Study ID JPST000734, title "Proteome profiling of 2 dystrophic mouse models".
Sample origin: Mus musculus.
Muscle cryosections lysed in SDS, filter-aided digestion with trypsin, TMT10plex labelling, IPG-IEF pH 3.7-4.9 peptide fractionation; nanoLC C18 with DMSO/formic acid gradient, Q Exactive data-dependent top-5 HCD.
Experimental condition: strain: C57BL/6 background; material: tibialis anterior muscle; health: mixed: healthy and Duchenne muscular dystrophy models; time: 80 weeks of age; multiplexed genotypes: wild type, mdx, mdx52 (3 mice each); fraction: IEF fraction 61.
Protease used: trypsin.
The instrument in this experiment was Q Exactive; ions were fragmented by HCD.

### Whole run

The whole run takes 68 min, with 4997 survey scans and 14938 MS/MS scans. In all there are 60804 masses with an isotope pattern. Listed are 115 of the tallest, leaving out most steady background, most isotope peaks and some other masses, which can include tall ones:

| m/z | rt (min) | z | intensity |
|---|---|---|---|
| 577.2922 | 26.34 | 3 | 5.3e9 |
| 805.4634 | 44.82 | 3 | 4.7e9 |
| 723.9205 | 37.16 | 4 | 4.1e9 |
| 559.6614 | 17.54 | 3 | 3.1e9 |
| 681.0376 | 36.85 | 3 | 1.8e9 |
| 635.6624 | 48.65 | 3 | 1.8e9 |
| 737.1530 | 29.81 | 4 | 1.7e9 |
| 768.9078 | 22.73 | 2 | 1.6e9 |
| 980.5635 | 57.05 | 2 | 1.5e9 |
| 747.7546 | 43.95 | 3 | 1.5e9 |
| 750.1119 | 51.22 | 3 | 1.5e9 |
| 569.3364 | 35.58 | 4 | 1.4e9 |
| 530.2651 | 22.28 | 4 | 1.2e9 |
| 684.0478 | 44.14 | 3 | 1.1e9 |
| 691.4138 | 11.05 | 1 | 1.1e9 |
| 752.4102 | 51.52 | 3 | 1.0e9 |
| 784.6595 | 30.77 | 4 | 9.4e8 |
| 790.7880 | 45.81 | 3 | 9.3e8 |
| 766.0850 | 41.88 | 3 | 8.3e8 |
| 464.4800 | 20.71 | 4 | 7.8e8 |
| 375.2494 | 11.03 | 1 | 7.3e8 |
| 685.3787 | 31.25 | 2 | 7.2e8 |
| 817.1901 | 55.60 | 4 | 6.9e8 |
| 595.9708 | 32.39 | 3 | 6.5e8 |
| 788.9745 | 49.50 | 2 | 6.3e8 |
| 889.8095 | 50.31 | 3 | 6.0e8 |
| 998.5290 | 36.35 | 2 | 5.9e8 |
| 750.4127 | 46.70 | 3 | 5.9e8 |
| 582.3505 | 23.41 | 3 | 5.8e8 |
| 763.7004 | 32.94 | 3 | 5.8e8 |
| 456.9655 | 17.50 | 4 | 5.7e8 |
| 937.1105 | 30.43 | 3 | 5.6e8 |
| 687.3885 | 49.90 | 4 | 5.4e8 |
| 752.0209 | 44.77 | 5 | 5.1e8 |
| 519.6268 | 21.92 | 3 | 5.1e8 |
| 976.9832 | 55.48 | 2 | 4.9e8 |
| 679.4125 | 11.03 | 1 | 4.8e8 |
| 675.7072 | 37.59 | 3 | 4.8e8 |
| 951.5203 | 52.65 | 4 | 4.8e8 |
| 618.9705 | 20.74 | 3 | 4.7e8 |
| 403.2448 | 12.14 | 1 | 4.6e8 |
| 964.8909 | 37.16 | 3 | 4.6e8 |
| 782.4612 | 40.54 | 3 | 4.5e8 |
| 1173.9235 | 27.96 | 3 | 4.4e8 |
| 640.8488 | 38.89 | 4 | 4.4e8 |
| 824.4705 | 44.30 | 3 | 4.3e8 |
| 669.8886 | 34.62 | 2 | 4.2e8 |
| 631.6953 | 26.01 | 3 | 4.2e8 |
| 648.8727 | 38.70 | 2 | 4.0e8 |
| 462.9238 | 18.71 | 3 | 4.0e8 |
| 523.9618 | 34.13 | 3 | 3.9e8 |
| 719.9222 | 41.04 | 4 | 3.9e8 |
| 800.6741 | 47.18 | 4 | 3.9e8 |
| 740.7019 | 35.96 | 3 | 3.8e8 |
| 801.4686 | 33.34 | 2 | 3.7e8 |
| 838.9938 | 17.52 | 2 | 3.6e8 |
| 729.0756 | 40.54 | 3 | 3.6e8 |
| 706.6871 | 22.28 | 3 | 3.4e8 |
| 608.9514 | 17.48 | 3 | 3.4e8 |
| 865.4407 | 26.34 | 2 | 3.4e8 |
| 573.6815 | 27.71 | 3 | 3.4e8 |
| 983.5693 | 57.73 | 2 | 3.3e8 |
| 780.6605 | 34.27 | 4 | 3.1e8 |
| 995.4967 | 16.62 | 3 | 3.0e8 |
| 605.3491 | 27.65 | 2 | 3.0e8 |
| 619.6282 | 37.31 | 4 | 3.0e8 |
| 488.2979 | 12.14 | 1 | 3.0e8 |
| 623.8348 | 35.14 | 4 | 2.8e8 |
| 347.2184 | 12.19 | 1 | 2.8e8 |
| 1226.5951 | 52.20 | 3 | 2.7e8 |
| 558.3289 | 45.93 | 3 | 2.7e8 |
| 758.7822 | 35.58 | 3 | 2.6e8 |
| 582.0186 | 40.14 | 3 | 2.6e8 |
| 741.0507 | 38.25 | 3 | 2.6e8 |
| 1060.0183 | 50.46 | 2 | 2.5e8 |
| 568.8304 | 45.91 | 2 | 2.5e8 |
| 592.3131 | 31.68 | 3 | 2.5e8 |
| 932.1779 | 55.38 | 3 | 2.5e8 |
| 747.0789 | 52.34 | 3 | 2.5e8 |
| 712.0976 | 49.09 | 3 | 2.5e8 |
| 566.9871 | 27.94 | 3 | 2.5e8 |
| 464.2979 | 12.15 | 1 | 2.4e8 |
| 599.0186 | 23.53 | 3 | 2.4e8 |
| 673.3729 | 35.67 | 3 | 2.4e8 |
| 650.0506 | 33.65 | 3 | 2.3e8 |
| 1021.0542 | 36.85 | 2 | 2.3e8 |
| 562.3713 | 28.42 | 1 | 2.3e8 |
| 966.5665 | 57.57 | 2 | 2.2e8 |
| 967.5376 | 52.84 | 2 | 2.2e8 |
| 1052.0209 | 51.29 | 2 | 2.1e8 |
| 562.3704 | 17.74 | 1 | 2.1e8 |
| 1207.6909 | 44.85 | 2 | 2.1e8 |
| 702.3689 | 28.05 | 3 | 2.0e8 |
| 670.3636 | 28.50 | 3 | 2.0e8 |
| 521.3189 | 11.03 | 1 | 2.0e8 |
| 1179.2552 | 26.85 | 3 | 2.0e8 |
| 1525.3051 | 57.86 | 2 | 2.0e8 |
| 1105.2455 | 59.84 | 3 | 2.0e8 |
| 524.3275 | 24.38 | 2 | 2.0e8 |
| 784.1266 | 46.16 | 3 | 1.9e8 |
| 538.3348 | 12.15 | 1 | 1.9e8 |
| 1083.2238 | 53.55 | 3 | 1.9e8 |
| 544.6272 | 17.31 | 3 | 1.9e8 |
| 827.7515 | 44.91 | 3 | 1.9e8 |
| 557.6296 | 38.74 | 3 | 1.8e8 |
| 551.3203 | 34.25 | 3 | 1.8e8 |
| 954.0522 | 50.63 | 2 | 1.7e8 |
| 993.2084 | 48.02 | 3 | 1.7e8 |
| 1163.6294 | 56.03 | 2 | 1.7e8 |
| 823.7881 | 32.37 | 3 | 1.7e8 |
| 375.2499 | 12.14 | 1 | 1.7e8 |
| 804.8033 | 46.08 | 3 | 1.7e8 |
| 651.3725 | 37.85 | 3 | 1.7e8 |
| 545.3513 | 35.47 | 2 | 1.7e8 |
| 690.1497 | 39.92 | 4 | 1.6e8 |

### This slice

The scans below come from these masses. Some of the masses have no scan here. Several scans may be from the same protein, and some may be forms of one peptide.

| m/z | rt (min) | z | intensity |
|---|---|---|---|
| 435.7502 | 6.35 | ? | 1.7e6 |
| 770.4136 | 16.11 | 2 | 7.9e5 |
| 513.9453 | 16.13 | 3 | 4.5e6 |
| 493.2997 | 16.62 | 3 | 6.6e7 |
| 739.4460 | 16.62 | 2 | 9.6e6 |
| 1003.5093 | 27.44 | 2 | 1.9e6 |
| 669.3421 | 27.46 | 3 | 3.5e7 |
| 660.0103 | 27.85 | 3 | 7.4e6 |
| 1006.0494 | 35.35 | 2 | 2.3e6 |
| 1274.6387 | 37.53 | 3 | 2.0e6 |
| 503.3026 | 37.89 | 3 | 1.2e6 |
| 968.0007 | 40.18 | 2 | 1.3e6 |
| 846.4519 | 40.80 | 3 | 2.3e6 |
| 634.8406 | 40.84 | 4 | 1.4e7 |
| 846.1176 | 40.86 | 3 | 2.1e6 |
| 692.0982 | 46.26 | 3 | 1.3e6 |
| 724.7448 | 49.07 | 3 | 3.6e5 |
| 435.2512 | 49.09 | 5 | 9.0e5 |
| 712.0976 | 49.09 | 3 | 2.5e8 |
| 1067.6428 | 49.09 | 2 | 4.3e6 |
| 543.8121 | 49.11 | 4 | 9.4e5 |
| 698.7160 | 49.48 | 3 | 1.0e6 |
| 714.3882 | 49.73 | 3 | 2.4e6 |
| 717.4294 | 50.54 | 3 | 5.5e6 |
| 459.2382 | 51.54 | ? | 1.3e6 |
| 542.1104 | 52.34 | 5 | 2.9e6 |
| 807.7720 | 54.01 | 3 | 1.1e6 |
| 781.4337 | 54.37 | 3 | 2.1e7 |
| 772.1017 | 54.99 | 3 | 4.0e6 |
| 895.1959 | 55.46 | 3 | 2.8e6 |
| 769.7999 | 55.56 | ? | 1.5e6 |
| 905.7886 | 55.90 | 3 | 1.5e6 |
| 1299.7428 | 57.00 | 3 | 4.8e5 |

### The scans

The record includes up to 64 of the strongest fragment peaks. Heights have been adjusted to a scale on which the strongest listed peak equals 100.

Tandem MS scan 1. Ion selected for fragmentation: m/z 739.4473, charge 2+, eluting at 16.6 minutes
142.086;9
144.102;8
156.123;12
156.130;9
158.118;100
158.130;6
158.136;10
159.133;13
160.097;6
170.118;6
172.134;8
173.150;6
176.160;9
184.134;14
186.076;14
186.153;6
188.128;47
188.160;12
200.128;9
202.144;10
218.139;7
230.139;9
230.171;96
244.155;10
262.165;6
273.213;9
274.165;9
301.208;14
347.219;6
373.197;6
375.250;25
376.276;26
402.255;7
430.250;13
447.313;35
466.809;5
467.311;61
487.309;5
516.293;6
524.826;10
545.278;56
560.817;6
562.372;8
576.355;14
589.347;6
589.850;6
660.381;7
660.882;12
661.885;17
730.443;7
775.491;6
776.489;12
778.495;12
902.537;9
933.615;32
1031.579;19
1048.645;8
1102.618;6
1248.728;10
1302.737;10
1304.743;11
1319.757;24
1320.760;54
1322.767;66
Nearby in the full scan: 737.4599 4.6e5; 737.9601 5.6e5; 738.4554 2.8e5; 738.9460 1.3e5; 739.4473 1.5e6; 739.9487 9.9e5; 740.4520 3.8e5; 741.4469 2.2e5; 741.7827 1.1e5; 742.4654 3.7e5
What each peak is:
whole tag 230.171
a1 273.213
b1 301.208
y1 376.276
a2 402.255
b2 430.250
y2 447.313
y4²⁺ 467.311
b5²⁺ 516.293
y5²⁺ 524.826
b3 545.278
y3 576.355
y6²⁺ 589.347
y6²⁺ isotope 589.850
prec-H2O²⁺ 730.443
b4 902.537
y4 933.615
b5 1031.579
y5 1048.645
b6 1102.618
Top candidate: [TMT6plex]-AEDK[TMT6plex]EAK[TMT6plex] (99%)
From: Isoform 2 of Aspartyl/asparaginyl beta-hydroxylase (Asph, Q8BSY0-2) (or a close relative)

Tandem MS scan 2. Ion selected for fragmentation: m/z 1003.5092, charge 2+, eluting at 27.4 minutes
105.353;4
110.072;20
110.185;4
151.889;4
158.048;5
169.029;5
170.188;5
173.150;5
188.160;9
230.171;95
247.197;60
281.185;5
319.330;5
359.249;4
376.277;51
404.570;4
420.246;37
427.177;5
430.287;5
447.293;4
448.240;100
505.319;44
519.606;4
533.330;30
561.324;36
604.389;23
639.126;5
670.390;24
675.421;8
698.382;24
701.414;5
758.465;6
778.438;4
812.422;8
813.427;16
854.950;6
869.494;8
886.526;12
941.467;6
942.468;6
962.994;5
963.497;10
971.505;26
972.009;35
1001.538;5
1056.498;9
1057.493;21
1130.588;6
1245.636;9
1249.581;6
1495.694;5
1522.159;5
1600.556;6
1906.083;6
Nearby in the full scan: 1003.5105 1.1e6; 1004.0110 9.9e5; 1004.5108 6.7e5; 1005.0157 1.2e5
What each peak is:
Imm-H 110.072
whole tag 230.171
y1-NH3 359.249
y1 376.277
a1 420.246
b1 448.240
y2 505.319
a2 533.330
b2 561.324
y3 604.389
a3 670.390
y4 675.421
b3 698.382
y5-CH4SO 758.465
b4 812.422
y6-CH4SO 886.526
b5 941.467
b5 isotope 942.468
prec-CH4SO²⁺ 971.505
prec-CH4SO²⁺ isotope 972.009
b6 1056.498
y8-CH4SO 1130.588
Top candidate: [TMT6plex]-W[Dioxidation]LHNEDQM[Oxidation]AVEK[TMT6plex] (90%)
From: Transaldolase (Taldo1, Q93092)

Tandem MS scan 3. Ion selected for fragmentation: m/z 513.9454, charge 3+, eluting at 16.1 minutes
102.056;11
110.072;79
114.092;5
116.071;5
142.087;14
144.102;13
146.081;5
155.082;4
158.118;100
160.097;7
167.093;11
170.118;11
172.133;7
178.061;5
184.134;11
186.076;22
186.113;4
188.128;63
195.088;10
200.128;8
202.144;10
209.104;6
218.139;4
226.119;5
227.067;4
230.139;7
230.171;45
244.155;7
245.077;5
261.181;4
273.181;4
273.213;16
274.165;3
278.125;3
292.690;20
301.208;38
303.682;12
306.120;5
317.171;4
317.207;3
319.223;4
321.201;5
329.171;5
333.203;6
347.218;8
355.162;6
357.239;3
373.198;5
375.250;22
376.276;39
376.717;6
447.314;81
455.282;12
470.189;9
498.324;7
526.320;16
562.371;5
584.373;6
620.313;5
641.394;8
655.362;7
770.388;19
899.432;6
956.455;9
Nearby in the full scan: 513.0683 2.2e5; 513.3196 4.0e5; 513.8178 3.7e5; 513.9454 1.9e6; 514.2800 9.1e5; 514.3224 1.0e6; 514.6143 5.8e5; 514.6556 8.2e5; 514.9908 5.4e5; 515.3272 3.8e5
What each peak is:
Imm-E 102.056
Imm-H 110.072
int(PG) 155.082
int(GH-CO) 167.093
int(GH) 195.088
int(HA) 209.104
int(PGA) 226.119
int(ED-H2O) 227.067
whole tag 230.171
int(ED) 245.077
a1 273.213
y3²⁺ 292.690
b1 301.208
y4²⁺ 321.201
int(PGAE) 355.162
y1 376.276
y5-H2O²⁺ 376.717
y2 447.314
b3 455.282
int(PGAED) 470.189
a4 498.324
b4 526.320
y3 584.373
y10²⁺ 620.313
y4 641.394
b5 655.362
b6 770.388
b7 899.432
b8 956.455
Top candidate: [TMT6plex]-APGAEDEGHAK[TMT6plex] (99%)
From: WD repeat-containing protein 53 (Wdr53, Q9DB94)

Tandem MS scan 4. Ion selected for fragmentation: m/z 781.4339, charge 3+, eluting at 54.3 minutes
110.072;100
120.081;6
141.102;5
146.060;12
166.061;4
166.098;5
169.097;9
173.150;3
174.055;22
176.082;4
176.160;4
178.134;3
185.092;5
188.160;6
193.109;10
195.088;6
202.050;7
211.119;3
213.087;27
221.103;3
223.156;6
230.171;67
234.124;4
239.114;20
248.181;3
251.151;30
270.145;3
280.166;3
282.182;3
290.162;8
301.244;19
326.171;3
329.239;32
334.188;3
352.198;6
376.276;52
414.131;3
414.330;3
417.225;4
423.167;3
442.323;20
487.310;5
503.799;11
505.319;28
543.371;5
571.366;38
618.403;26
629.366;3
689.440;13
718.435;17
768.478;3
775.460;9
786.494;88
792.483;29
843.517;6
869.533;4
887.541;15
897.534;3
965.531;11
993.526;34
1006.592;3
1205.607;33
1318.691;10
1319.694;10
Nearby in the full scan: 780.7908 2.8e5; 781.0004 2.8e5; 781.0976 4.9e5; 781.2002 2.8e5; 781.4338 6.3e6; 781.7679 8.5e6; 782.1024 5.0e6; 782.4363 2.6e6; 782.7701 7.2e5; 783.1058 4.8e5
What each peak is:
Imm-H 110.072
Imm-F 120.081
int(PA-CO) 141.102
int(PA) 169.097
int(PD-CO) 185.092
int(HT-CO) 211.119
int(PD) 213.087
int(HT-H2O) 221.103
int(LH-CO) 223.156
whole tag 230.171
int(HT) 239.114
int(LH) 251.151
int(TPA) 270.145
int(PAL) 282.182
a1 301.244
int(PDL) 326.171
b1 329.239
int(LHT-H2O) 334.188
int(LHT) 352.198
y1 376.276
a2 414.330
int(FGW[Dioxidation]) 423.167
b2 442.323
y2-H2O 487.310
y7-H2O²⁺ 503.799
y2 505.319
a3 543.371
b3 571.366
y3 618.403
y4 689.440
b4 718.435
y5-H2O 768.478
b5 775.460
y5 786.494
y6-H2O 869.533
y6 887.541
a6 965.531
b6 993.526
y7-H2O 1006.592
b8 1205.607
b9 1318.691
b9 isotope 1319.694
Top candidate: [TMT6plex]-VLEFGW[Dioxidation]PDLHTPALEK[TMT6plex] (90%)
From: Tensin-1 (Tns1, E9Q0S6)

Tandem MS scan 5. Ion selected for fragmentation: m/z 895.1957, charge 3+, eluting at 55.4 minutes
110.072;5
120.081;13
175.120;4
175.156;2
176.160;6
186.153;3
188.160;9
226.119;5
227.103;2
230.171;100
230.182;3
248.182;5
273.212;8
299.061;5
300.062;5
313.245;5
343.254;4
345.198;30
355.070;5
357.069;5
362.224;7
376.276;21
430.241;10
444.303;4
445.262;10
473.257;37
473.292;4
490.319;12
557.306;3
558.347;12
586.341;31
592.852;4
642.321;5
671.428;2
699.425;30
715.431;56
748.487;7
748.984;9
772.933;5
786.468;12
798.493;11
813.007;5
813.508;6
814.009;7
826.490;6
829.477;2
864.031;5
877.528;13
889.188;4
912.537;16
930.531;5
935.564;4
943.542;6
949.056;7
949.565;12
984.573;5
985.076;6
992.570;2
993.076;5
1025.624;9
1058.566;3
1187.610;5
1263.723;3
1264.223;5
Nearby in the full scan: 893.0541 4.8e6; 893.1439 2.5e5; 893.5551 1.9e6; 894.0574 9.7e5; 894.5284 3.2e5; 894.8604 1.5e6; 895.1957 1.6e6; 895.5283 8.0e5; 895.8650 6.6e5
What each peak is: nothing assigned
Top candidate: unknown

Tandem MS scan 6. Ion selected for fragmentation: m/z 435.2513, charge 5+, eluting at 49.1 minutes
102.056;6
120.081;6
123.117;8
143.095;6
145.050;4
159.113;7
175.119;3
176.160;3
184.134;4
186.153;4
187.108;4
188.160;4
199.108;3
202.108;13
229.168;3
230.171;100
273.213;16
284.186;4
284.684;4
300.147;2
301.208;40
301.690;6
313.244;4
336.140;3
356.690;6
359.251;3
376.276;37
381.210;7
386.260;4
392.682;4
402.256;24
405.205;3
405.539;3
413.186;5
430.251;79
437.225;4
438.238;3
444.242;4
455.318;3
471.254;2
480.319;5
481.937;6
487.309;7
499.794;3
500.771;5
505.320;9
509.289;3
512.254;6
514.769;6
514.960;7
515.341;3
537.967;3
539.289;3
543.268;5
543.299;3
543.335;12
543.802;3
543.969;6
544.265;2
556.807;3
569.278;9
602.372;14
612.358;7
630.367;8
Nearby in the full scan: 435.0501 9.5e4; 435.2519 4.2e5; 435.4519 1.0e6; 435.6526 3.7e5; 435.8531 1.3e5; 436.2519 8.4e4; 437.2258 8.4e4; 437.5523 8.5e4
What each peak is:
Imm-E 102.056
Imm-F 120.081
int(SV-CO) 159.113
int(SV) 187.108
whole tag 230.171
a1 273.213
b1 301.208
y3²⁺ 301.690
y1-NH3 359.251
y1 376.276
a2 402.256
b2 430.251
y7³⁺ 444.242
int(K[TMT6plex]P) 455.318
y4²⁺ 480.319
y8³⁺ 481.937
y2-H2O 487.309
y2 505.320
y9³⁺ 514.960
a3 515.341
b3 543.335
y10³⁺ 543.969
y5²⁺ 556.807
y3 602.372
b4-H2O 612.358
b4 630.367
Top candidate: [TMT6plex]-AELSVIFADK[TMT6plex]PEK[TMT6plex] with a calcium ion in place of two protons (+37.947 Da) (unlocalised) (90%)
From: Long-chain-fatty-acid--CoA ligase 1 (Acsl1, P41216)

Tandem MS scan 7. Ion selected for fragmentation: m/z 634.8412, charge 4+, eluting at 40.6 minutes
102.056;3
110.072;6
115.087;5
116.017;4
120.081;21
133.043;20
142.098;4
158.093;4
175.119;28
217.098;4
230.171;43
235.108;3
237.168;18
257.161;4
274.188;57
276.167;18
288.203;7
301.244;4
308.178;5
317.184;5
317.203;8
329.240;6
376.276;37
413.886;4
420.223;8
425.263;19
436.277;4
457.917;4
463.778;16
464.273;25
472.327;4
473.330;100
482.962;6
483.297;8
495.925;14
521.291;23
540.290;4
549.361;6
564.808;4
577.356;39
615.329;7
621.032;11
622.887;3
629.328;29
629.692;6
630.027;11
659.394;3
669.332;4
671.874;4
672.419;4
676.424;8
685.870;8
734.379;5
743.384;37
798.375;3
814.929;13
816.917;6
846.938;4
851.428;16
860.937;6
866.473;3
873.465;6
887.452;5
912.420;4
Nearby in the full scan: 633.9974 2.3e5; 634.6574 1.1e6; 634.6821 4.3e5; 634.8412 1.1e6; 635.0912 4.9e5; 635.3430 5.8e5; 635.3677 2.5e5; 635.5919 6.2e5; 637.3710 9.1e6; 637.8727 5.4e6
What each peak is:
Imm-E 102.056
Imm-H 110.072
Imm-F 120.081
Imm-C(cam) 133.043
int(FS-H2O) 217.098
whole tag 230.171
int(FS) 235.108
y2²⁺ 237.168
y3²⁺ 317.184
b1 317.203
y1 376.276
b4²⁺ 463.778
y2 473.330
b9³⁺ 495.925
b5²⁺ 521.291
b6²⁺ 564.808
b7²⁺ 629.328
b8²⁺ 685.870
b9-H2O²⁺ 734.379
b9²⁺ 743.384
b10²⁺ 816.917
b11-H2O²⁺ 851.428
Top candidate: [TMT6plex]-SHK[TMT6plex]DDSELDFSALC[Carbamidomethyl]PK[TMT6plex] (99%)
From: Reticulophagy regulator 1 (Retreg1, Q8VE91)

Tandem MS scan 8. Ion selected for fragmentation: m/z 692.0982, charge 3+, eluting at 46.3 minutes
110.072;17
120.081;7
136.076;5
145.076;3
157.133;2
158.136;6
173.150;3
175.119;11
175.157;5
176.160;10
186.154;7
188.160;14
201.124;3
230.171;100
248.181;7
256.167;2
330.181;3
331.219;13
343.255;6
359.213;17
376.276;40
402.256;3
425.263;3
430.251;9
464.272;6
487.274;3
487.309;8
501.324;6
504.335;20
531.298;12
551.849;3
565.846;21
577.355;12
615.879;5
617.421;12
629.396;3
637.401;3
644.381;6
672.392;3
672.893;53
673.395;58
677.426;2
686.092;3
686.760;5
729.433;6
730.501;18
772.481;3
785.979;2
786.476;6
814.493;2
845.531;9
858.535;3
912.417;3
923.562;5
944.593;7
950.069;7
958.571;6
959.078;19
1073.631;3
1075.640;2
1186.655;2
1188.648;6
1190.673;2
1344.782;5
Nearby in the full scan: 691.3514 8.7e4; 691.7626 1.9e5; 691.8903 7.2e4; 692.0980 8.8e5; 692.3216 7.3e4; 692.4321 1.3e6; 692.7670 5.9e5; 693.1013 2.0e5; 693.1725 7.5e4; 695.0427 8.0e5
What each peak is:
whole tag 230.171
a1 331.219
b1 359.213
y1 376.276
a2 402.256
b2 430.251
y2-NH3 487.309
b5²⁺ 501.324
y2 504.335
b3 531.298
b6²⁺ 565.846
y3 617.421
b4 644.381
b8²⁺ 672.893
b8²⁺ isotope 673.395
prec-H2O³⁺ 686.092
b9²⁺ 729.433
y4 730.501
b10²⁺ 785.979
y5 845.531
y11²⁺ 858.535
y6 944.593
y7 1073.631
b8 1344.782
Top candidate: [TMT6plex]-EATLK[TMT6plex]EVDILQK[TMT6plex] (99%)
From: Phosphorylase b kinase gamma catalytic chain, skeletal muscle/heart isoform (Phkg1, P07934)

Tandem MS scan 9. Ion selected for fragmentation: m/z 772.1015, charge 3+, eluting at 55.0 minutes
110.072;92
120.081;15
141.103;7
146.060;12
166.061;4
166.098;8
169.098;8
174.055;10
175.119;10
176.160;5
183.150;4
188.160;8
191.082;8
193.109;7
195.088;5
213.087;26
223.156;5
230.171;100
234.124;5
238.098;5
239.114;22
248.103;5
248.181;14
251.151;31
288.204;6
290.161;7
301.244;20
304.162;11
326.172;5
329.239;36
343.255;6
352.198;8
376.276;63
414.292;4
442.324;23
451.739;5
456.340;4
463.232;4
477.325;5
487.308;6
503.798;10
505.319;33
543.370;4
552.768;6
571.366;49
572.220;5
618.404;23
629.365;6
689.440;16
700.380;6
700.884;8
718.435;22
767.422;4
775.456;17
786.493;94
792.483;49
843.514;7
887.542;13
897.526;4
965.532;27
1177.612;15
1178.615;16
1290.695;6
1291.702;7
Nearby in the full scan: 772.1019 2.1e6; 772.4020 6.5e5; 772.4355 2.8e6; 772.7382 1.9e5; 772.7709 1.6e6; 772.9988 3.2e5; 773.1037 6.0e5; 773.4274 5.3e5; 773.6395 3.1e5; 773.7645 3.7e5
Compared with scan 4, this peptide measures about 28.00 Da lighter. Recurring here: that scan's b4, b5, y1, y2, y3, y4, y5 and y6. Moved by the same mass: scan 4's b6 to 965.532, b8 to 1177.612, b9 to 1290.695.
What each peak is:
Imm-H 110.072
Imm-F 120.081
int(PA-CO) 141.103
int(PA) 169.098
int(PD) 213.087
int(LH-CO) 223.156
whole tag 230.171
int(HT) 239.114
int(GW[Trp->Kynurenin]) 248.103
int(LH) 251.151
a1 301.244
int(PDL) 326.172
b1 329.239
int(LHT) 352.198
y1 376.276
b2 442.324
int(PDLH) 463.232
y2-H2O 487.308
y7-H2O²⁺ 503.798
y2 505.319
a3 543.370
b3 571.366
y3 618.404
y4 689.440
b4 718.435
b5 775.456
y5 786.493
y6 887.542
b6 965.532
b8 1177.612
b8 isotope 1178.615
b9 1290.695
b9 isotope 1291.702
Top candidate: [TMT6plex]-VLEFGW[Trp->Kynurenin]PDLHTPALEK[TMT6plex] (90%)
From: Tensin-1 (Tns1, E9Q0S6)

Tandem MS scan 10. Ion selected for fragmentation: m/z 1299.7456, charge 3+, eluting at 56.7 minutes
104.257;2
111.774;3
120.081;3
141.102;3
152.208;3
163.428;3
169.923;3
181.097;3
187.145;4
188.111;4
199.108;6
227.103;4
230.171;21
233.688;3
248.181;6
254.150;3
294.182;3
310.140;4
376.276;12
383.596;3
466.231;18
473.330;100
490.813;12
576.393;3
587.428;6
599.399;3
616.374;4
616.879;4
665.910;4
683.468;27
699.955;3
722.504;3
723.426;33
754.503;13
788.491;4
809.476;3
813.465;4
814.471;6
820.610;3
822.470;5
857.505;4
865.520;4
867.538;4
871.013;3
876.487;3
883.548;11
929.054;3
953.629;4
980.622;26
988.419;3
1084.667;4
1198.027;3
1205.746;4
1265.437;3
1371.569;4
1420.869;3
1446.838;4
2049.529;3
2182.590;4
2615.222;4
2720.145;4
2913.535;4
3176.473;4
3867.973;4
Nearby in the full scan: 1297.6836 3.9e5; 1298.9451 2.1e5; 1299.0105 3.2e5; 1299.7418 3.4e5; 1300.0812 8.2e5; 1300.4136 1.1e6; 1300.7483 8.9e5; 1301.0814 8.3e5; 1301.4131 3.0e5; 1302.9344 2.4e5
What each peak is: nothing assigned
Top candidate: unknown

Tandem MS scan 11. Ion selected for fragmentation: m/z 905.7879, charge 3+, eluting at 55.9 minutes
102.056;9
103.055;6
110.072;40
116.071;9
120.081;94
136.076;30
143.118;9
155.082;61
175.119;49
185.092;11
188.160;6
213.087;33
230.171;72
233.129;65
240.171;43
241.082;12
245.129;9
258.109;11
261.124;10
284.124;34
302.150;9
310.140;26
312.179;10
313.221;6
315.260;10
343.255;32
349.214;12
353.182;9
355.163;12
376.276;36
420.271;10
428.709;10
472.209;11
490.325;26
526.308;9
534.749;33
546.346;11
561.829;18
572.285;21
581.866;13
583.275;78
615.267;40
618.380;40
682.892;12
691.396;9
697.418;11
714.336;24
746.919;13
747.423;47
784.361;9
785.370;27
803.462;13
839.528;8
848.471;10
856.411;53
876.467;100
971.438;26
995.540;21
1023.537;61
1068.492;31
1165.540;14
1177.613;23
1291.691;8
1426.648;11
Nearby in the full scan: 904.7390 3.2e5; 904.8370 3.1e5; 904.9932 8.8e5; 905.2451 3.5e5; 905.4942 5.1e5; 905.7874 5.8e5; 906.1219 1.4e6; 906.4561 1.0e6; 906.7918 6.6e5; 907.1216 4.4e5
What each peak is:
Imm-E 102.056
Imm-H 110.072
Imm-F 120.081
Imm-Y 136.076
int(PG) 155.082
y1 175.119
int(PD-CO) 185.092
int(PD) 213.087
whole tag 230.171
int(PY-CO) 233.129
int(FP) 245.129
int(QE) 258.109
int(PY) 261.124
int(PDA) 284.124
int(FPG) 302.150
int(PPD) 310.140
y2 312.179
a1 315.260
b1 343.255
int(PDAA) 355.163
y7²⁺ 428.709
y3 472.209
b2 490.325
y9²⁺ 534.749
y10²⁺ 583.275
y4 615.267
b3 618.380
y5 714.336
b4 747.423
y6 785.370
a5 848.471
y7 856.411
b5 876.467
y8 971.438
a6 995.540
b6 1023.537
y9 1068.492
y10 1165.540
b8 1177.613
Top candidate: [TMT6plex]-LFQEEFPGIPYPPDAAVE[Methyl]C[Carbamidomethyl]HR (90%)
From: Hemopexin (Hpx, Q91X72)

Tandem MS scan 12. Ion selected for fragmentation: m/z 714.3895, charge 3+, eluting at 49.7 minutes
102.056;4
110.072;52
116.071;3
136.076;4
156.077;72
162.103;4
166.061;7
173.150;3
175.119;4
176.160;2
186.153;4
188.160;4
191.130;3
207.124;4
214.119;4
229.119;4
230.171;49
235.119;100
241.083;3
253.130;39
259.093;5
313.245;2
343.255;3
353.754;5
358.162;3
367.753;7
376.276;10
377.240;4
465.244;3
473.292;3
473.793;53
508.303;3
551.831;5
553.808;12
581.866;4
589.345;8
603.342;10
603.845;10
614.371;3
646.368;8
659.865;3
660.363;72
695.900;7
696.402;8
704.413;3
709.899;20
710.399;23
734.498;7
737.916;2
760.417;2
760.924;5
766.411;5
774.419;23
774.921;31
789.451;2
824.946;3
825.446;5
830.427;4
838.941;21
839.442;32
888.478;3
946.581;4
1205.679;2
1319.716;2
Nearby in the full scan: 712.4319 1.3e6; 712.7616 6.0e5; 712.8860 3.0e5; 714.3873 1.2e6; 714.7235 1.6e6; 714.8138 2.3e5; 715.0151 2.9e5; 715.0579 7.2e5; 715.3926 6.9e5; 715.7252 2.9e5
What each peak is:
Imm-E 102.056
Imm-H 110.072
y1 156.077
int(VN) 214.119
int(VE) 229.119
whole tag 230.171
y2-H2O 235.119
int(EE-H2O) 241.083
y2 253.130
int(EE) 259.093
int(VEE) 358.162
b2²⁺ 367.753
b1 377.240
b4²⁺ 473.793
b5²⁺ 553.808
b6²⁺ 603.342
b6²⁺ isotope 603.845
b7²⁺ 660.363
b8²⁺ 709.899
b8²⁺ isotope 710.399
b2 734.498
b9²⁺ 774.419
b9²⁺ isotope 774.921
b10-NH3²⁺ 830.427
b10²⁺ 838.941
b10²⁺ isotope 839.442
b11²⁺ 888.478
b4 946.581
b6 1205.679
b7 1319.716
Top candidate: [TMT6plex]-FK[TMT6plex]PDC[Carbamidomethyl]VNVEEVLPH (99%)
From: Importin-5 (Ipo5, Q8BKC5)

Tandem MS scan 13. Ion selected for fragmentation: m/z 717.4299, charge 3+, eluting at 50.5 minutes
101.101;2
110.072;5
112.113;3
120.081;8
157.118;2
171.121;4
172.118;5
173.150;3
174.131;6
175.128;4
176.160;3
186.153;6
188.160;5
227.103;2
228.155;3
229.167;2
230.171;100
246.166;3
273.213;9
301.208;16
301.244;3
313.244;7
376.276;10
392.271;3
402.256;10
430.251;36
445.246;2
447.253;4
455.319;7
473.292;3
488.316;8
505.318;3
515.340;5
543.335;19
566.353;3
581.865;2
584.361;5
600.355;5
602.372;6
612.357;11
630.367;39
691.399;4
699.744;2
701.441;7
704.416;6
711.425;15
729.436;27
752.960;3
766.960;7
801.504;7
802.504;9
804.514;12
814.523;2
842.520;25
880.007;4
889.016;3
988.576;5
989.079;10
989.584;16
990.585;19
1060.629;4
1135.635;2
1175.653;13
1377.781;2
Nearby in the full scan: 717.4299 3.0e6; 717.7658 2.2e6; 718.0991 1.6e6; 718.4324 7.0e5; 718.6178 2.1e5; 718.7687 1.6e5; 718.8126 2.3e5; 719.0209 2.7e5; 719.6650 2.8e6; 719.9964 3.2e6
Relative to scan 6, the neutral mass is about 21.95 Da lighter. Recurring here: that scan's b1, b2, b3, b4, y1 and y2.
What each peak is:
Imm-F 120.081
whole tag 230.171
a1 273.213
b1 301.208
y1 376.276
a2 402.256
b2 430.251
int(DK[TMT6plex]) 473.292
y4²⁺ 488.316
y2 505.318
a3 515.340
b3 543.335
y3-H2O 600.355
a4 602.372
b4-H2O 612.357
b4 630.367
int(FADK[TMT6plex]) 691.399
a5 701.441
y8²⁺ 711.425
b5 729.436
b10²⁺ 766.960
a6 814.523
b6 842.520
b7 989.584
b7 isotope 990.585
b8 1060.629
b9 1175.653
Top candidate: [TMT6plex]-AELSVIFADK[TMT6plex]P[Oxidation]EK[TMT6plex] (90%)
From: Long-chain-fatty-acid--CoA ligase 1 (Acsl1, P41216)

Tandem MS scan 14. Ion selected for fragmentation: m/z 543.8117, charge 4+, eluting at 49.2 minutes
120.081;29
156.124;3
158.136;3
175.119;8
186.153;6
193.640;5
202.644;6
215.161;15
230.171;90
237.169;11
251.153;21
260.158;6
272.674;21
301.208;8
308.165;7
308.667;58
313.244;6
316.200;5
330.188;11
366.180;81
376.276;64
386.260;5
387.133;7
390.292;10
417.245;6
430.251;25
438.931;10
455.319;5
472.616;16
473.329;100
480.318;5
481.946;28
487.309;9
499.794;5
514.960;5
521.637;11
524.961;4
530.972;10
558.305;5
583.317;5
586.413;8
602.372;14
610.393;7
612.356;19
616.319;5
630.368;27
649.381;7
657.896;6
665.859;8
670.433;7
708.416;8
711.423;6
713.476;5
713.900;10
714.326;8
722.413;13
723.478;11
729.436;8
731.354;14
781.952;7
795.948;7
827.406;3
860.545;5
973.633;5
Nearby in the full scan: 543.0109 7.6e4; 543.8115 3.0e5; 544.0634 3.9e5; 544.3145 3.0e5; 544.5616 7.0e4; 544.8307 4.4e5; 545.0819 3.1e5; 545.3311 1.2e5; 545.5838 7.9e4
Same neutral mass as scan 6, in a different charge state and at about the same time. Shared peaks include that scan's b1, b2, b4, y1, y3, y4²⁺ and y9³⁺.
What each peak is:
Imm-F 120.081
whole tag 230.171
b1 301.208
y1 376.276
b2 430.251
y4²⁺ 480.318
y2-H2O 487.309
y9³⁺ 514.960
y6-H2O²⁺ 583.317
y3 602.372
b4-H2O 612.356
b4 630.368
y7²⁺ 665.859
b5-H2O 711.423
b5 729.436
Top candidate: [TMT6plex]-AELSVIFADK[TMT6plex]PEK[TMT6plex] and a calcium ion in place of two protons (+37.947 Da), position not fixed by the fragments (90%)
From: Long-chain-fatty-acid--CoA ligase 1 (Acsl1, P41216)

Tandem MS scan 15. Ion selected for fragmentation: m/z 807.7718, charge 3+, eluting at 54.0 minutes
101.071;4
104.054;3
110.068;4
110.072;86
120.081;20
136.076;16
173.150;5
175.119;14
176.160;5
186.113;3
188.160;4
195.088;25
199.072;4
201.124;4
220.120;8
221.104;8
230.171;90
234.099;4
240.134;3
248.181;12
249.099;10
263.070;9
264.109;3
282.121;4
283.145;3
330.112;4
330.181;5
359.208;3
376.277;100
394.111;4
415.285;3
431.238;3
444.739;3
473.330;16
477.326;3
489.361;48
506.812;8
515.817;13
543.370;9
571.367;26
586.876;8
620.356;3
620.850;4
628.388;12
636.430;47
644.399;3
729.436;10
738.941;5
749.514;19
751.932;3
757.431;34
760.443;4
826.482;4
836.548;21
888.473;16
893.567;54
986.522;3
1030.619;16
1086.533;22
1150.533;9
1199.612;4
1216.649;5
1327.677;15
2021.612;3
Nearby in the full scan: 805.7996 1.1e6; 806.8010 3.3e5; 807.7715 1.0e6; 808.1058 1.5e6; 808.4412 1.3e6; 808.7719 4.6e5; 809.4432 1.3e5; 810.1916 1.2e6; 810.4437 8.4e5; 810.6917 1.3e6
What each peak is:
Imm-Q 101.071
Imm-M 104.054
Imm-H 110.072
Imm-F 120.081
int(HG) 195.088
int(SL) 201.124
whole tag 230.171
int(M[Oxidation]D) 263.070
int(HGS-H2O) 264.109
int(HGS) 282.121
y1 376.277
int(MM[Oxidation]D) 394.111
b5²⁺ 444.739
y2 489.361
y7-H2O²⁺ 506.812
y7²⁺ 515.817
a2 543.370
b2 571.367
b3 628.388
y3 636.430
a4 729.436
y4 749.514
b4 757.431
y5 836.548
b5 888.473
y6 893.567
y7 1030.619
b7-CH4SO 1086.533
b7 1150.533
b9-CH4SO 1327.677
Top candidate: [TMT6plex]-LK[Succinyl]GEMM[Oxidation]DLQHGSLFLK[TMT6plex] (90%)
From: L-lactate dehydrogenase A chain (Ldha, P06151)

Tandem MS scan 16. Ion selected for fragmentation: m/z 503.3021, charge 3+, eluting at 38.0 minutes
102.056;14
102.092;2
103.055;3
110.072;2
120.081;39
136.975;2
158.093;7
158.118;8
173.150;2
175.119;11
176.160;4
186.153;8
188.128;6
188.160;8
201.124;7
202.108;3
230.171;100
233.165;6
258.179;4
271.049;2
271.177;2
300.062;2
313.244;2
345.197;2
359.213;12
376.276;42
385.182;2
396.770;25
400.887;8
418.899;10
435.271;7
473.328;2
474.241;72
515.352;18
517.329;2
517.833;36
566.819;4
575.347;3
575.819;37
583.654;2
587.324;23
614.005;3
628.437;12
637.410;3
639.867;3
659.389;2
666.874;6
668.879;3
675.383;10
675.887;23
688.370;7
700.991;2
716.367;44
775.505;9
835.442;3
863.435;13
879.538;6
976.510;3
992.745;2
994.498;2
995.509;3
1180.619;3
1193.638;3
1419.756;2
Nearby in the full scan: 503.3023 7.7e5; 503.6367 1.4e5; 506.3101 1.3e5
What each peak is:
Imm-E 102.056
Imm-F 120.081
whole tag 230.171
y2-NH3²⁺ 258.179
b1 359.213
y1 376.276
y4²⁺ 396.770
b2 474.241
y2-NH3 515.352
y6²⁺ 517.833
b7²⁺ 566.819
y7²⁺ 575.347
b3 587.324
y3-NH3 628.437
a4 688.370
b4 716.367
y4-NH3 775.505
a5 835.442
b5 863.435
Top candidate: [TMT6plex]-EDIEFIRK[TMT6plex] (99%)
From: Aspartate--tRNA ligase, mitochondrial (Dars2, Q8BIP0)

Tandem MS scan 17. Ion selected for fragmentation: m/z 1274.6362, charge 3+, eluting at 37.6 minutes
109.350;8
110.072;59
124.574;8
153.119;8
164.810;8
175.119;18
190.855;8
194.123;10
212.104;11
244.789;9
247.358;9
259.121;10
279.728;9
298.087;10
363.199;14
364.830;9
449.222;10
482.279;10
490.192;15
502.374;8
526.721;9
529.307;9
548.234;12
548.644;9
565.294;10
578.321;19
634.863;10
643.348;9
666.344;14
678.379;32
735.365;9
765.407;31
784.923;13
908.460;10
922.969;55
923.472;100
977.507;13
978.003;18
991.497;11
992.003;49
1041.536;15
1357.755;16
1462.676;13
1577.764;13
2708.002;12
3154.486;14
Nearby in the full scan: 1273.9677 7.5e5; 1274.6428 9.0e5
What each peak is:
Imm-H 110.072
y1 175.119
y3 363.199
y5 565.294
b9²⁺ 578.321
b10²⁺ 634.863
y6 666.344
b11²⁺ 678.379
y7 765.407
b15²⁺ 923.472
b16²⁺ 992.003
b17²⁺ 1041.536
y15-CH4SO 1462.676
b28²⁺ 1577.764
b28 3154.486
Top candidate: [TMT6plex]-TERPVNSAALSPN[Deamidated]YDHVVLGGGQEAM[Oxidation]DVTTTSTR via the M+2 peak (50%); [TMT6plex]-TERPVNSAALSPNYDHVVLGGGQEAM[Oxidation]DVTTTSTR via the M+3 peak (35%)
Deamidation and a 13C precursor both add about 1 Da.
From: Eukaryotic translation initiation factor 3 subunit I (Eif3i, Q9QZD9)

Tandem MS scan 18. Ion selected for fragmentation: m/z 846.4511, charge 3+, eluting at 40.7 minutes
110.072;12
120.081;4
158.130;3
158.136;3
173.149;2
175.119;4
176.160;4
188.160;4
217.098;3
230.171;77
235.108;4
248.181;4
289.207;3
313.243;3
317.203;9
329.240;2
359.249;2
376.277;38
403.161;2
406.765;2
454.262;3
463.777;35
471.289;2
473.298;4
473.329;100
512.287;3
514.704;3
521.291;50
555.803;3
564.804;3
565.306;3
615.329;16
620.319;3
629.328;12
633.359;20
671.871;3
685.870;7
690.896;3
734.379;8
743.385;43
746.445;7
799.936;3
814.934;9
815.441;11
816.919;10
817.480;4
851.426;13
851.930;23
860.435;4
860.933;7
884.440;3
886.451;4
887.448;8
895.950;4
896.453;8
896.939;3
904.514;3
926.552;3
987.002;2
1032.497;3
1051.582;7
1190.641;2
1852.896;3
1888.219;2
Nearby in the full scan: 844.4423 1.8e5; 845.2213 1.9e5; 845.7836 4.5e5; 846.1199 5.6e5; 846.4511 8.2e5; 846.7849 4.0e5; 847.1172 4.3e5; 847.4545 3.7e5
What each peak is:
Imm-H 110.072
Imm-F 120.081
int(FS-H2O) 217.098
whole tag 230.171
int(FS) 235.108
a1 289.207
b1 317.203
y1-NH3 359.249
y1 376.277
b2 454.262
b4²⁺ 463.777
y2 473.329
b5-H2O²⁺ 512.287
b5²⁺ 521.291
b6-H2O²⁺ 555.803
b6²⁺ 564.804
b6²⁺ isotope 565.306
b7-H2O²⁺ 620.319
b7²⁺ 629.328
y3 633.359
b8²⁺ 685.870
b9-H2O²⁺ 734.379
b9²⁺ 743.385
y4 746.445
b10²⁺ 816.919
y5 817.480
b11-H2O²⁺ 851.426
b11-NH3²⁺ 851.930
b11²⁺ 860.435
b11²⁺ isotope 860.933
b12-NH3²⁺ 887.448
b12²⁺ 895.950
b12²⁺ isotope 896.453
y6 904.514
b4 926.552
y7 1051.582
Top candidate: [TMT6plex]-SHK[TMT6plex]DDSELDFSALC[Carbamidomethyl]PK[TMT6plex] via the M+1 peak (99%)
From: Reticulophagy regulator 1 (Retreg1, Q8VE91)

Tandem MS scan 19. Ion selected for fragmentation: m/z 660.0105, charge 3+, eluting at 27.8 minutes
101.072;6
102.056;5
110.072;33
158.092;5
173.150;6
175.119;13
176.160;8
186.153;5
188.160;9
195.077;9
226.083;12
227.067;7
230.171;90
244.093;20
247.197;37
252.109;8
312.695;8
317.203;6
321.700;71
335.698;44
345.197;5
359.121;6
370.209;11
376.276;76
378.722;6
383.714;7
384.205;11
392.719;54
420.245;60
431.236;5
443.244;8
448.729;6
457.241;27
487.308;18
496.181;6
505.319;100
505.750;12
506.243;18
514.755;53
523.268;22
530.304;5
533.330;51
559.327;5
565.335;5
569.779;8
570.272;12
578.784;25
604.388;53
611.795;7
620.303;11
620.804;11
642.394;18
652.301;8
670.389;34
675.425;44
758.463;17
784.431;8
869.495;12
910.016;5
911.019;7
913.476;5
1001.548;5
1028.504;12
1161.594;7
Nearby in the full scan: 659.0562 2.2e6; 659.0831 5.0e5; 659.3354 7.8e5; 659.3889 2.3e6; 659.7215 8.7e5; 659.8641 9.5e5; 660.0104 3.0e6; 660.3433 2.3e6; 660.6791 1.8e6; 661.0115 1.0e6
Relative to scan 2, the neutral mass is about 27.99 Da lighter. Recurring here: that scan's y1, y2, y3 and y4. Shifted by that mass: that scan's b1 to 420.245, b2 to 533.330, b3 to 670.389, b4 to 784.431, b5 to 913.476.
What each peak is:
Imm-Q 101.072
Imm-E 102.056
Imm-H 110.072
int(NE-H2O) 226.083
whole tag 230.171
int(NE) 244.093
int(HN) 252.109
b3²⁺ 335.698
int(NED) 359.121
y1 376.276
b4-H2O²⁺ 383.714
b4-NH3²⁺ 384.205
b4²⁺ 392.719
b1 420.245
b5-NH3²⁺ 448.729
b5²⁺ 457.241
y2-H2O 487.308
int(HNED) 496.181
y2 505.319
b6-H2O²⁺ 505.750
b6-NH3²⁺ 506.243
b6²⁺ 514.755
b2 533.330
b7-H2O²⁺ 569.779
b7-NH3²⁺ 570.272
b7²⁺ 578.784
y3 604.388
a3 642.394
b8²⁺ 652.301
b3 670.389
y4 675.425
y5-CH4SO 758.463
b4 784.431
b5 913.476
y7-CH4SO 1001.548
b6 1028.504
Top candidate: [TMT6plex]-W[Trp->Kynurenin]LHNEDQM[Oxidation]AVEK[TMT6plex] (90%)
From: Transaldolase (Taldo1, Q93092)

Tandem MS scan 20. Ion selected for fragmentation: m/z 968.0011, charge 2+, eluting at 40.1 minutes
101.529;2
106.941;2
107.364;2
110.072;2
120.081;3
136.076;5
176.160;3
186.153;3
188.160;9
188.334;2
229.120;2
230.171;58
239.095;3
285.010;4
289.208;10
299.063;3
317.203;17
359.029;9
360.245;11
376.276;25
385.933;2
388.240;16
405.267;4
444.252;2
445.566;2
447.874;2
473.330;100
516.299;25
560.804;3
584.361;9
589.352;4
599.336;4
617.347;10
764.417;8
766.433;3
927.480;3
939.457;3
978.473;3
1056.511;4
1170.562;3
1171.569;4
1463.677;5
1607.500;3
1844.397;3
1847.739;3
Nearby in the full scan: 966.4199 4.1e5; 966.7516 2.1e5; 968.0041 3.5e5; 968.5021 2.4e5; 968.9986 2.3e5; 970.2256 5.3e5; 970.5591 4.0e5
What each peak is:
Imm-F 120.081
Imm-Y 136.076
whole tag 230.171
a1 289.208
b1 317.203
a2 360.245
y1 376.276
b2 388.240
y2 473.330
b3 516.299
y3-H2O 584.361
a4 589.352
b4-H2O 599.336
b4 617.347
b5 764.417
b6 927.480
b8 1170.562
b8 isotope 1171.569
Top candidate: [TMT6plex]-SAQTFYENYEPK[TMT6plex] (99%)
From: Phosphorylase b kinase gamma catalytic chain, skeletal muscle/heart isoform (Phkg1, P07934)

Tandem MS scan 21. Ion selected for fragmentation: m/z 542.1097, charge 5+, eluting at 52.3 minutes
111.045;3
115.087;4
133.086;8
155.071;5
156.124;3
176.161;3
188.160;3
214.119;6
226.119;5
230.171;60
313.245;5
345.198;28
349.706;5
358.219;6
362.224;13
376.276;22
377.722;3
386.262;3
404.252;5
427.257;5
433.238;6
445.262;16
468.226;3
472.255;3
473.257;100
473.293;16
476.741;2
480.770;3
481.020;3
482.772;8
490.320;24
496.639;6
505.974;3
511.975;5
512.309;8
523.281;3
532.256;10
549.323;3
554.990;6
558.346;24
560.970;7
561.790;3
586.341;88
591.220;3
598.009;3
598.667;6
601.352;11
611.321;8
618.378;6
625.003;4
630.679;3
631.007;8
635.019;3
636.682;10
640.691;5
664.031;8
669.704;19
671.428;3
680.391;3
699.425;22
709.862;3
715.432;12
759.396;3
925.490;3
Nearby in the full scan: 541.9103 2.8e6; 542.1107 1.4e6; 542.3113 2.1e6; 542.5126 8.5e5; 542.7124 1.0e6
What each peak is:
int(PQ) 226.119
whole tag 230.171
b1 345.198
y4-NH3²⁺ 349.706
y4²⁺ 358.219
y1 376.276
a2 445.262
b2 473.257
y2-NH3 473.293
y2 490.320
y9³⁺ 523.281
a3 558.346
y10³⁺ 560.970
b3 586.341
y11³⁺ 598.667
y3-NH3 601.352
y3 618.378
a4 671.428
b4 699.425
y4 715.432
Top candidate: [TMT6plex]-DQLIVDLLK[TMT6plex]EEQAPQNK[TMT6plex] plus a potassium ion in place of a proton (+37.956 Da), site not determined (90%)
From: L-lactate dehydrogenase A chain (Ldha, P06151) (or a close relative)

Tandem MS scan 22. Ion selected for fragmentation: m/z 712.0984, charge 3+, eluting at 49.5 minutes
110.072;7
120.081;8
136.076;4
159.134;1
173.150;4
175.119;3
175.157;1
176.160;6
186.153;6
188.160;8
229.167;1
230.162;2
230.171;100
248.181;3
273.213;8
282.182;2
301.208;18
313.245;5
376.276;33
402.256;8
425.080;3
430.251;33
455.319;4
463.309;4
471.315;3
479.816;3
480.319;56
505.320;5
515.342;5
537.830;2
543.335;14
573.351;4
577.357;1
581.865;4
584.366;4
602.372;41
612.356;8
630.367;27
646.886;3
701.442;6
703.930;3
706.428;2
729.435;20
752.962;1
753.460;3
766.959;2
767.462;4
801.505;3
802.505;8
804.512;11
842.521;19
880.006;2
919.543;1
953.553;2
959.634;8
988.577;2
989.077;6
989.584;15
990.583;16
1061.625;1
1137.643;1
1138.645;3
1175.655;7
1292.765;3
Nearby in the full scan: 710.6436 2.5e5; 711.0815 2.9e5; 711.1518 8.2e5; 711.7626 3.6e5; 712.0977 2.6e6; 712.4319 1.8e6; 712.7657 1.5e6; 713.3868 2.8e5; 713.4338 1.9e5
Compared with scan 13, this peptide measures about 15.99 Da lighter. Recurring here: scan 13's b4, b5, b6, b7, b9, b10²⁺, y1 and y2. Shifted by that mass, divided by the ion's charge: scan 13's y4²⁺ to 480.319.
What each peak is:
Imm-F 120.081
whole tag 230.171
a1 273.213
b1 301.208
y1 376.276
a2 402.256
b2 430.251
int(K[TMT6plex]P) 455.319
y4-H2O²⁺ 471.315
y4²⁺ 480.319
y2 505.320
a3 515.342
y5²⁺ 537.830
b3 543.335
y6²⁺ 573.351
y3-H2O 584.366
y3 602.372
b4-H2O 612.356
b4 630.367
y7²⁺ 646.886
a5 701.442
prec-NH3³⁺ 706.428
b5 729.435
y9²⁺ 752.962
b10²⁺ 766.959
b10²⁺ isotope 767.462
b6 842.521
b12²⁺ 880.006
y4 959.634
b7 989.584
b7 isotope 990.583
b9 1175.655
y7 1292.765
Top candidate: [TMT6plex]-AELSVIFADK[TMT6plex]PEK[TMT6plex] (99%)
From: Long-chain-fatty-acid--CoA ligase 1 (Acsl1, P41216)

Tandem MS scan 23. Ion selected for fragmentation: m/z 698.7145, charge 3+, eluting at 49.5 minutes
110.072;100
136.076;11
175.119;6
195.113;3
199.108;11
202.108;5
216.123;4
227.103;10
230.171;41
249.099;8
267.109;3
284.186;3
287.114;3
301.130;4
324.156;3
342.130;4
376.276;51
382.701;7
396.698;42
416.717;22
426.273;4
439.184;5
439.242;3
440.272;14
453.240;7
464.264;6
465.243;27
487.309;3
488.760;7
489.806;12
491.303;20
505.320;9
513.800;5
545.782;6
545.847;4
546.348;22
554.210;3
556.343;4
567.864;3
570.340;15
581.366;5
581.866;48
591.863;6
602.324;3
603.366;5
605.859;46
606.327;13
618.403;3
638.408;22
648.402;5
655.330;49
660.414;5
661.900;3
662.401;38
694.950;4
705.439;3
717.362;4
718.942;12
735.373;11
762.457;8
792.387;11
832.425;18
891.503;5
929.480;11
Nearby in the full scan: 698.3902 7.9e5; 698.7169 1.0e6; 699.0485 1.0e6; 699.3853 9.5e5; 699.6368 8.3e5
What each peak is:
Imm-H 110.072
Imm-Y 136.076
whole tag 230.171
y1 376.276
b4²⁺ 396.698
b5²⁺ 453.240
y2-H2O 487.309
b6²⁺ 488.760
y2 505.320
b7²⁺ 545.782
b8²⁺ 602.324
y3 618.403
b3 655.330
y4 705.439
y5 762.457
b4 792.387
y6 891.503
Top candidate: [TMT6plex]-FYDHLANLEGSLEK[TMT6plex] (99%)
From: NFX1-type zinc finger-containing protein 1 (Znfx1, Q8R151)

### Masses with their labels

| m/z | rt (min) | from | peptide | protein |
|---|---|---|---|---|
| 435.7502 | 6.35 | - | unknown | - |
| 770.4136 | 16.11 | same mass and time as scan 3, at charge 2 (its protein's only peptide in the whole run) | [TMT6plex]-APGAEDEGHAK[TMT6plex] | Wdr53 (rests on one peptide) |
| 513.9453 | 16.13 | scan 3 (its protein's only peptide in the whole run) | [TMT6plex]-APGAEDEGHAK[TMT6plex] | Wdr53 (rests on one peptide) |
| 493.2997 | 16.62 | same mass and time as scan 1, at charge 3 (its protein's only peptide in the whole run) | [TMT6plex]-AEDK[TMT6plex]EAK[TMT6plex] | Asph (or a close relative) (rests on one peptide) |
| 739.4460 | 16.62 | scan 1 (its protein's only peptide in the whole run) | [TMT6plex]-AEDK[TMT6plex]EAK[TMT6plex] | Asph (or a close relative) (rests on one peptide) |
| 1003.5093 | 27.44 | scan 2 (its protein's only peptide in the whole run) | [TMT6plex]-W[Dioxidation]LHNEDQM[Oxidation]AVEK[TMT6plex] | Taldo1 (rests on one peptide) |
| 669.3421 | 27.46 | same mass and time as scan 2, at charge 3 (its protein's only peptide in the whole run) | [TMT6plex]-W[Dioxidation]LHNEDQM[Oxidation]AVEK[TMT6plex] | Taldo1 (rests on one peptide) |
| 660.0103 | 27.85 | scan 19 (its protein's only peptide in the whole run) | [TMT6plex]-W[Trp->Kynurenin]LHNEDQM[Oxidation]AVEK[TMT6plex] | Taldo1 (rests on one peptide) |
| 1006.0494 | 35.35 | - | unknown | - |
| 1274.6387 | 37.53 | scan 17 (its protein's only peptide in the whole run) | [TMT6plex]-TERPVNSAALSPN[Deamidated]YDHVVLGGGQEAM[Oxidation]DVTTTSTR via the M+2 peak (uncertain) | Eif3i (rests on one peptide) |
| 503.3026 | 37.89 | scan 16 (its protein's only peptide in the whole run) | [TMT6plex]-EDIEFIRK[TMT6plex] | Dars2 (rests on one peptide) |
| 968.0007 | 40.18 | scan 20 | [TMT6plex]-SAQTFYENYEPK[TMT6plex] | Phkg1 |
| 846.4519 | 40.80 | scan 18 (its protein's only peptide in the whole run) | [TMT6plex]-SHK[TMT6plex]DDSELDFSALC[Carbamidomethyl]PK[TMT6plex] via the M+1 peak | Retreg1 (rests on one peptide) |
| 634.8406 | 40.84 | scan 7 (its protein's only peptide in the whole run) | [TMT6plex]-SHK[TMT6plex]DDSELDFSALC[Carbamidomethyl]PK[TMT6plex] | Retreg1 (rests on one peptide) |
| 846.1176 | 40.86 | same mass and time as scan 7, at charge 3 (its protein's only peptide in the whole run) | [TMT6plex]-SHK[TMT6plex]DDSELDFSALC[Carbamidomethyl]PK[TMT6plex] | Retreg1 (rests on one peptide) |
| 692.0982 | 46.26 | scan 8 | [TMT6plex]-EATLK[TMT6plex]EVDILQK[TMT6plex] | Phkg1 |
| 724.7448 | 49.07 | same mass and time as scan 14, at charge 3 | [TMT6plex]-AELSVIFADK[TMT6plex]PEK[TMT6plex] with a calcium ion in place of two protons (+37.947 Da); the site is not settled | Acsl1 |
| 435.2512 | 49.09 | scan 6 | [TMT6plex]-AELSVIFADK[TMT6plex]PEK[TMT6plex] and a calcium ion in place of two protons (+37.947 Da), position not fixed by the fragments | Acsl1 |
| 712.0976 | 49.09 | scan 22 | [TMT6plex]-AELSVIFADK[TMT6plex]PEK[TMT6plex] | Acsl1 |
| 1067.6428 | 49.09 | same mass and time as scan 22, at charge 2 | [TMT6plex]-AELSVIFADK[TMT6plex]PEK[TMT6plex] | Acsl1 |
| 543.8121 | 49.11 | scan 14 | [TMT6plex]-AELSVIFADK[TMT6plex]PEK[TMT6plex] and a calcium ion in place of two protons (+37.947 Da), position not fixed by the fragments | Acsl1 |
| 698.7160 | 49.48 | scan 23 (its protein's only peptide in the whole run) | [TMT6plex]-FYDHLANLEGSLEK[TMT6plex] | Znfx1 (rests on one peptide) |
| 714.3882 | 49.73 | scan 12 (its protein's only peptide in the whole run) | [TMT6plex]-FK[TMT6plex]PDC[Carbamidomethyl]VNVEEVLPH | Ipo5 (rests on one peptide) |
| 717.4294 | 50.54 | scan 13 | [TMT6plex]-AELSVIFADK[TMT6plex]P[Oxidation]EK[TMT6plex] | Acsl1 |
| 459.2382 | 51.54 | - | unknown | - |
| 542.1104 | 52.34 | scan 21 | [TMT6plex]-DQLIVDLLK[TMT6plex]EEQAPQNK[TMT6plex] plus a potassium ion in place of a proton (+37.956 Da), site not determined | Ldha (or a close relative) |
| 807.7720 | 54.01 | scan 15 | [TMT6plex]-LK[Succinyl]GEMM[Oxidation]DLQHGSLFLK[TMT6plex] | Ldha |
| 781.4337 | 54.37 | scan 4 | [TMT6plex]-VLEFGW[Dioxidation]PDLHTPALEK[TMT6plex] | Tns1 |
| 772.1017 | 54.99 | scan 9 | [TMT6plex]-VLEFGW[Trp->Kynurenin]PDLHTPALEK[TMT6plex] | Tns1 |
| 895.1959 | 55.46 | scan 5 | unknown | - |
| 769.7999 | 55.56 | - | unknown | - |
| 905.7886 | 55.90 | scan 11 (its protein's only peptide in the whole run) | [TMT6plex]-LFQEEFPGIPYPPDAAVE[Methyl]C[Carbamidomethyl]HR | Hpx (rests on one peptide) |
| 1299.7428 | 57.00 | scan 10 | unknown | - |

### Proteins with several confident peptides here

- Scans 8 and 20: 2 peptides of Phosphorylase b kinase gamma catalytic chain, skeletal muscle/heart isoform (Phkg1, P07934). These scans cover residues 12-23 and 69-80 of its 388 residues.
- Scans 15 and 21: 2 peptides of L-lactate dehydrogenase A chain (Ldha, P06151). These scans cover residues 6-22 and 58-73 of its 332 residues. 1 of the peptides could also come from a close relative.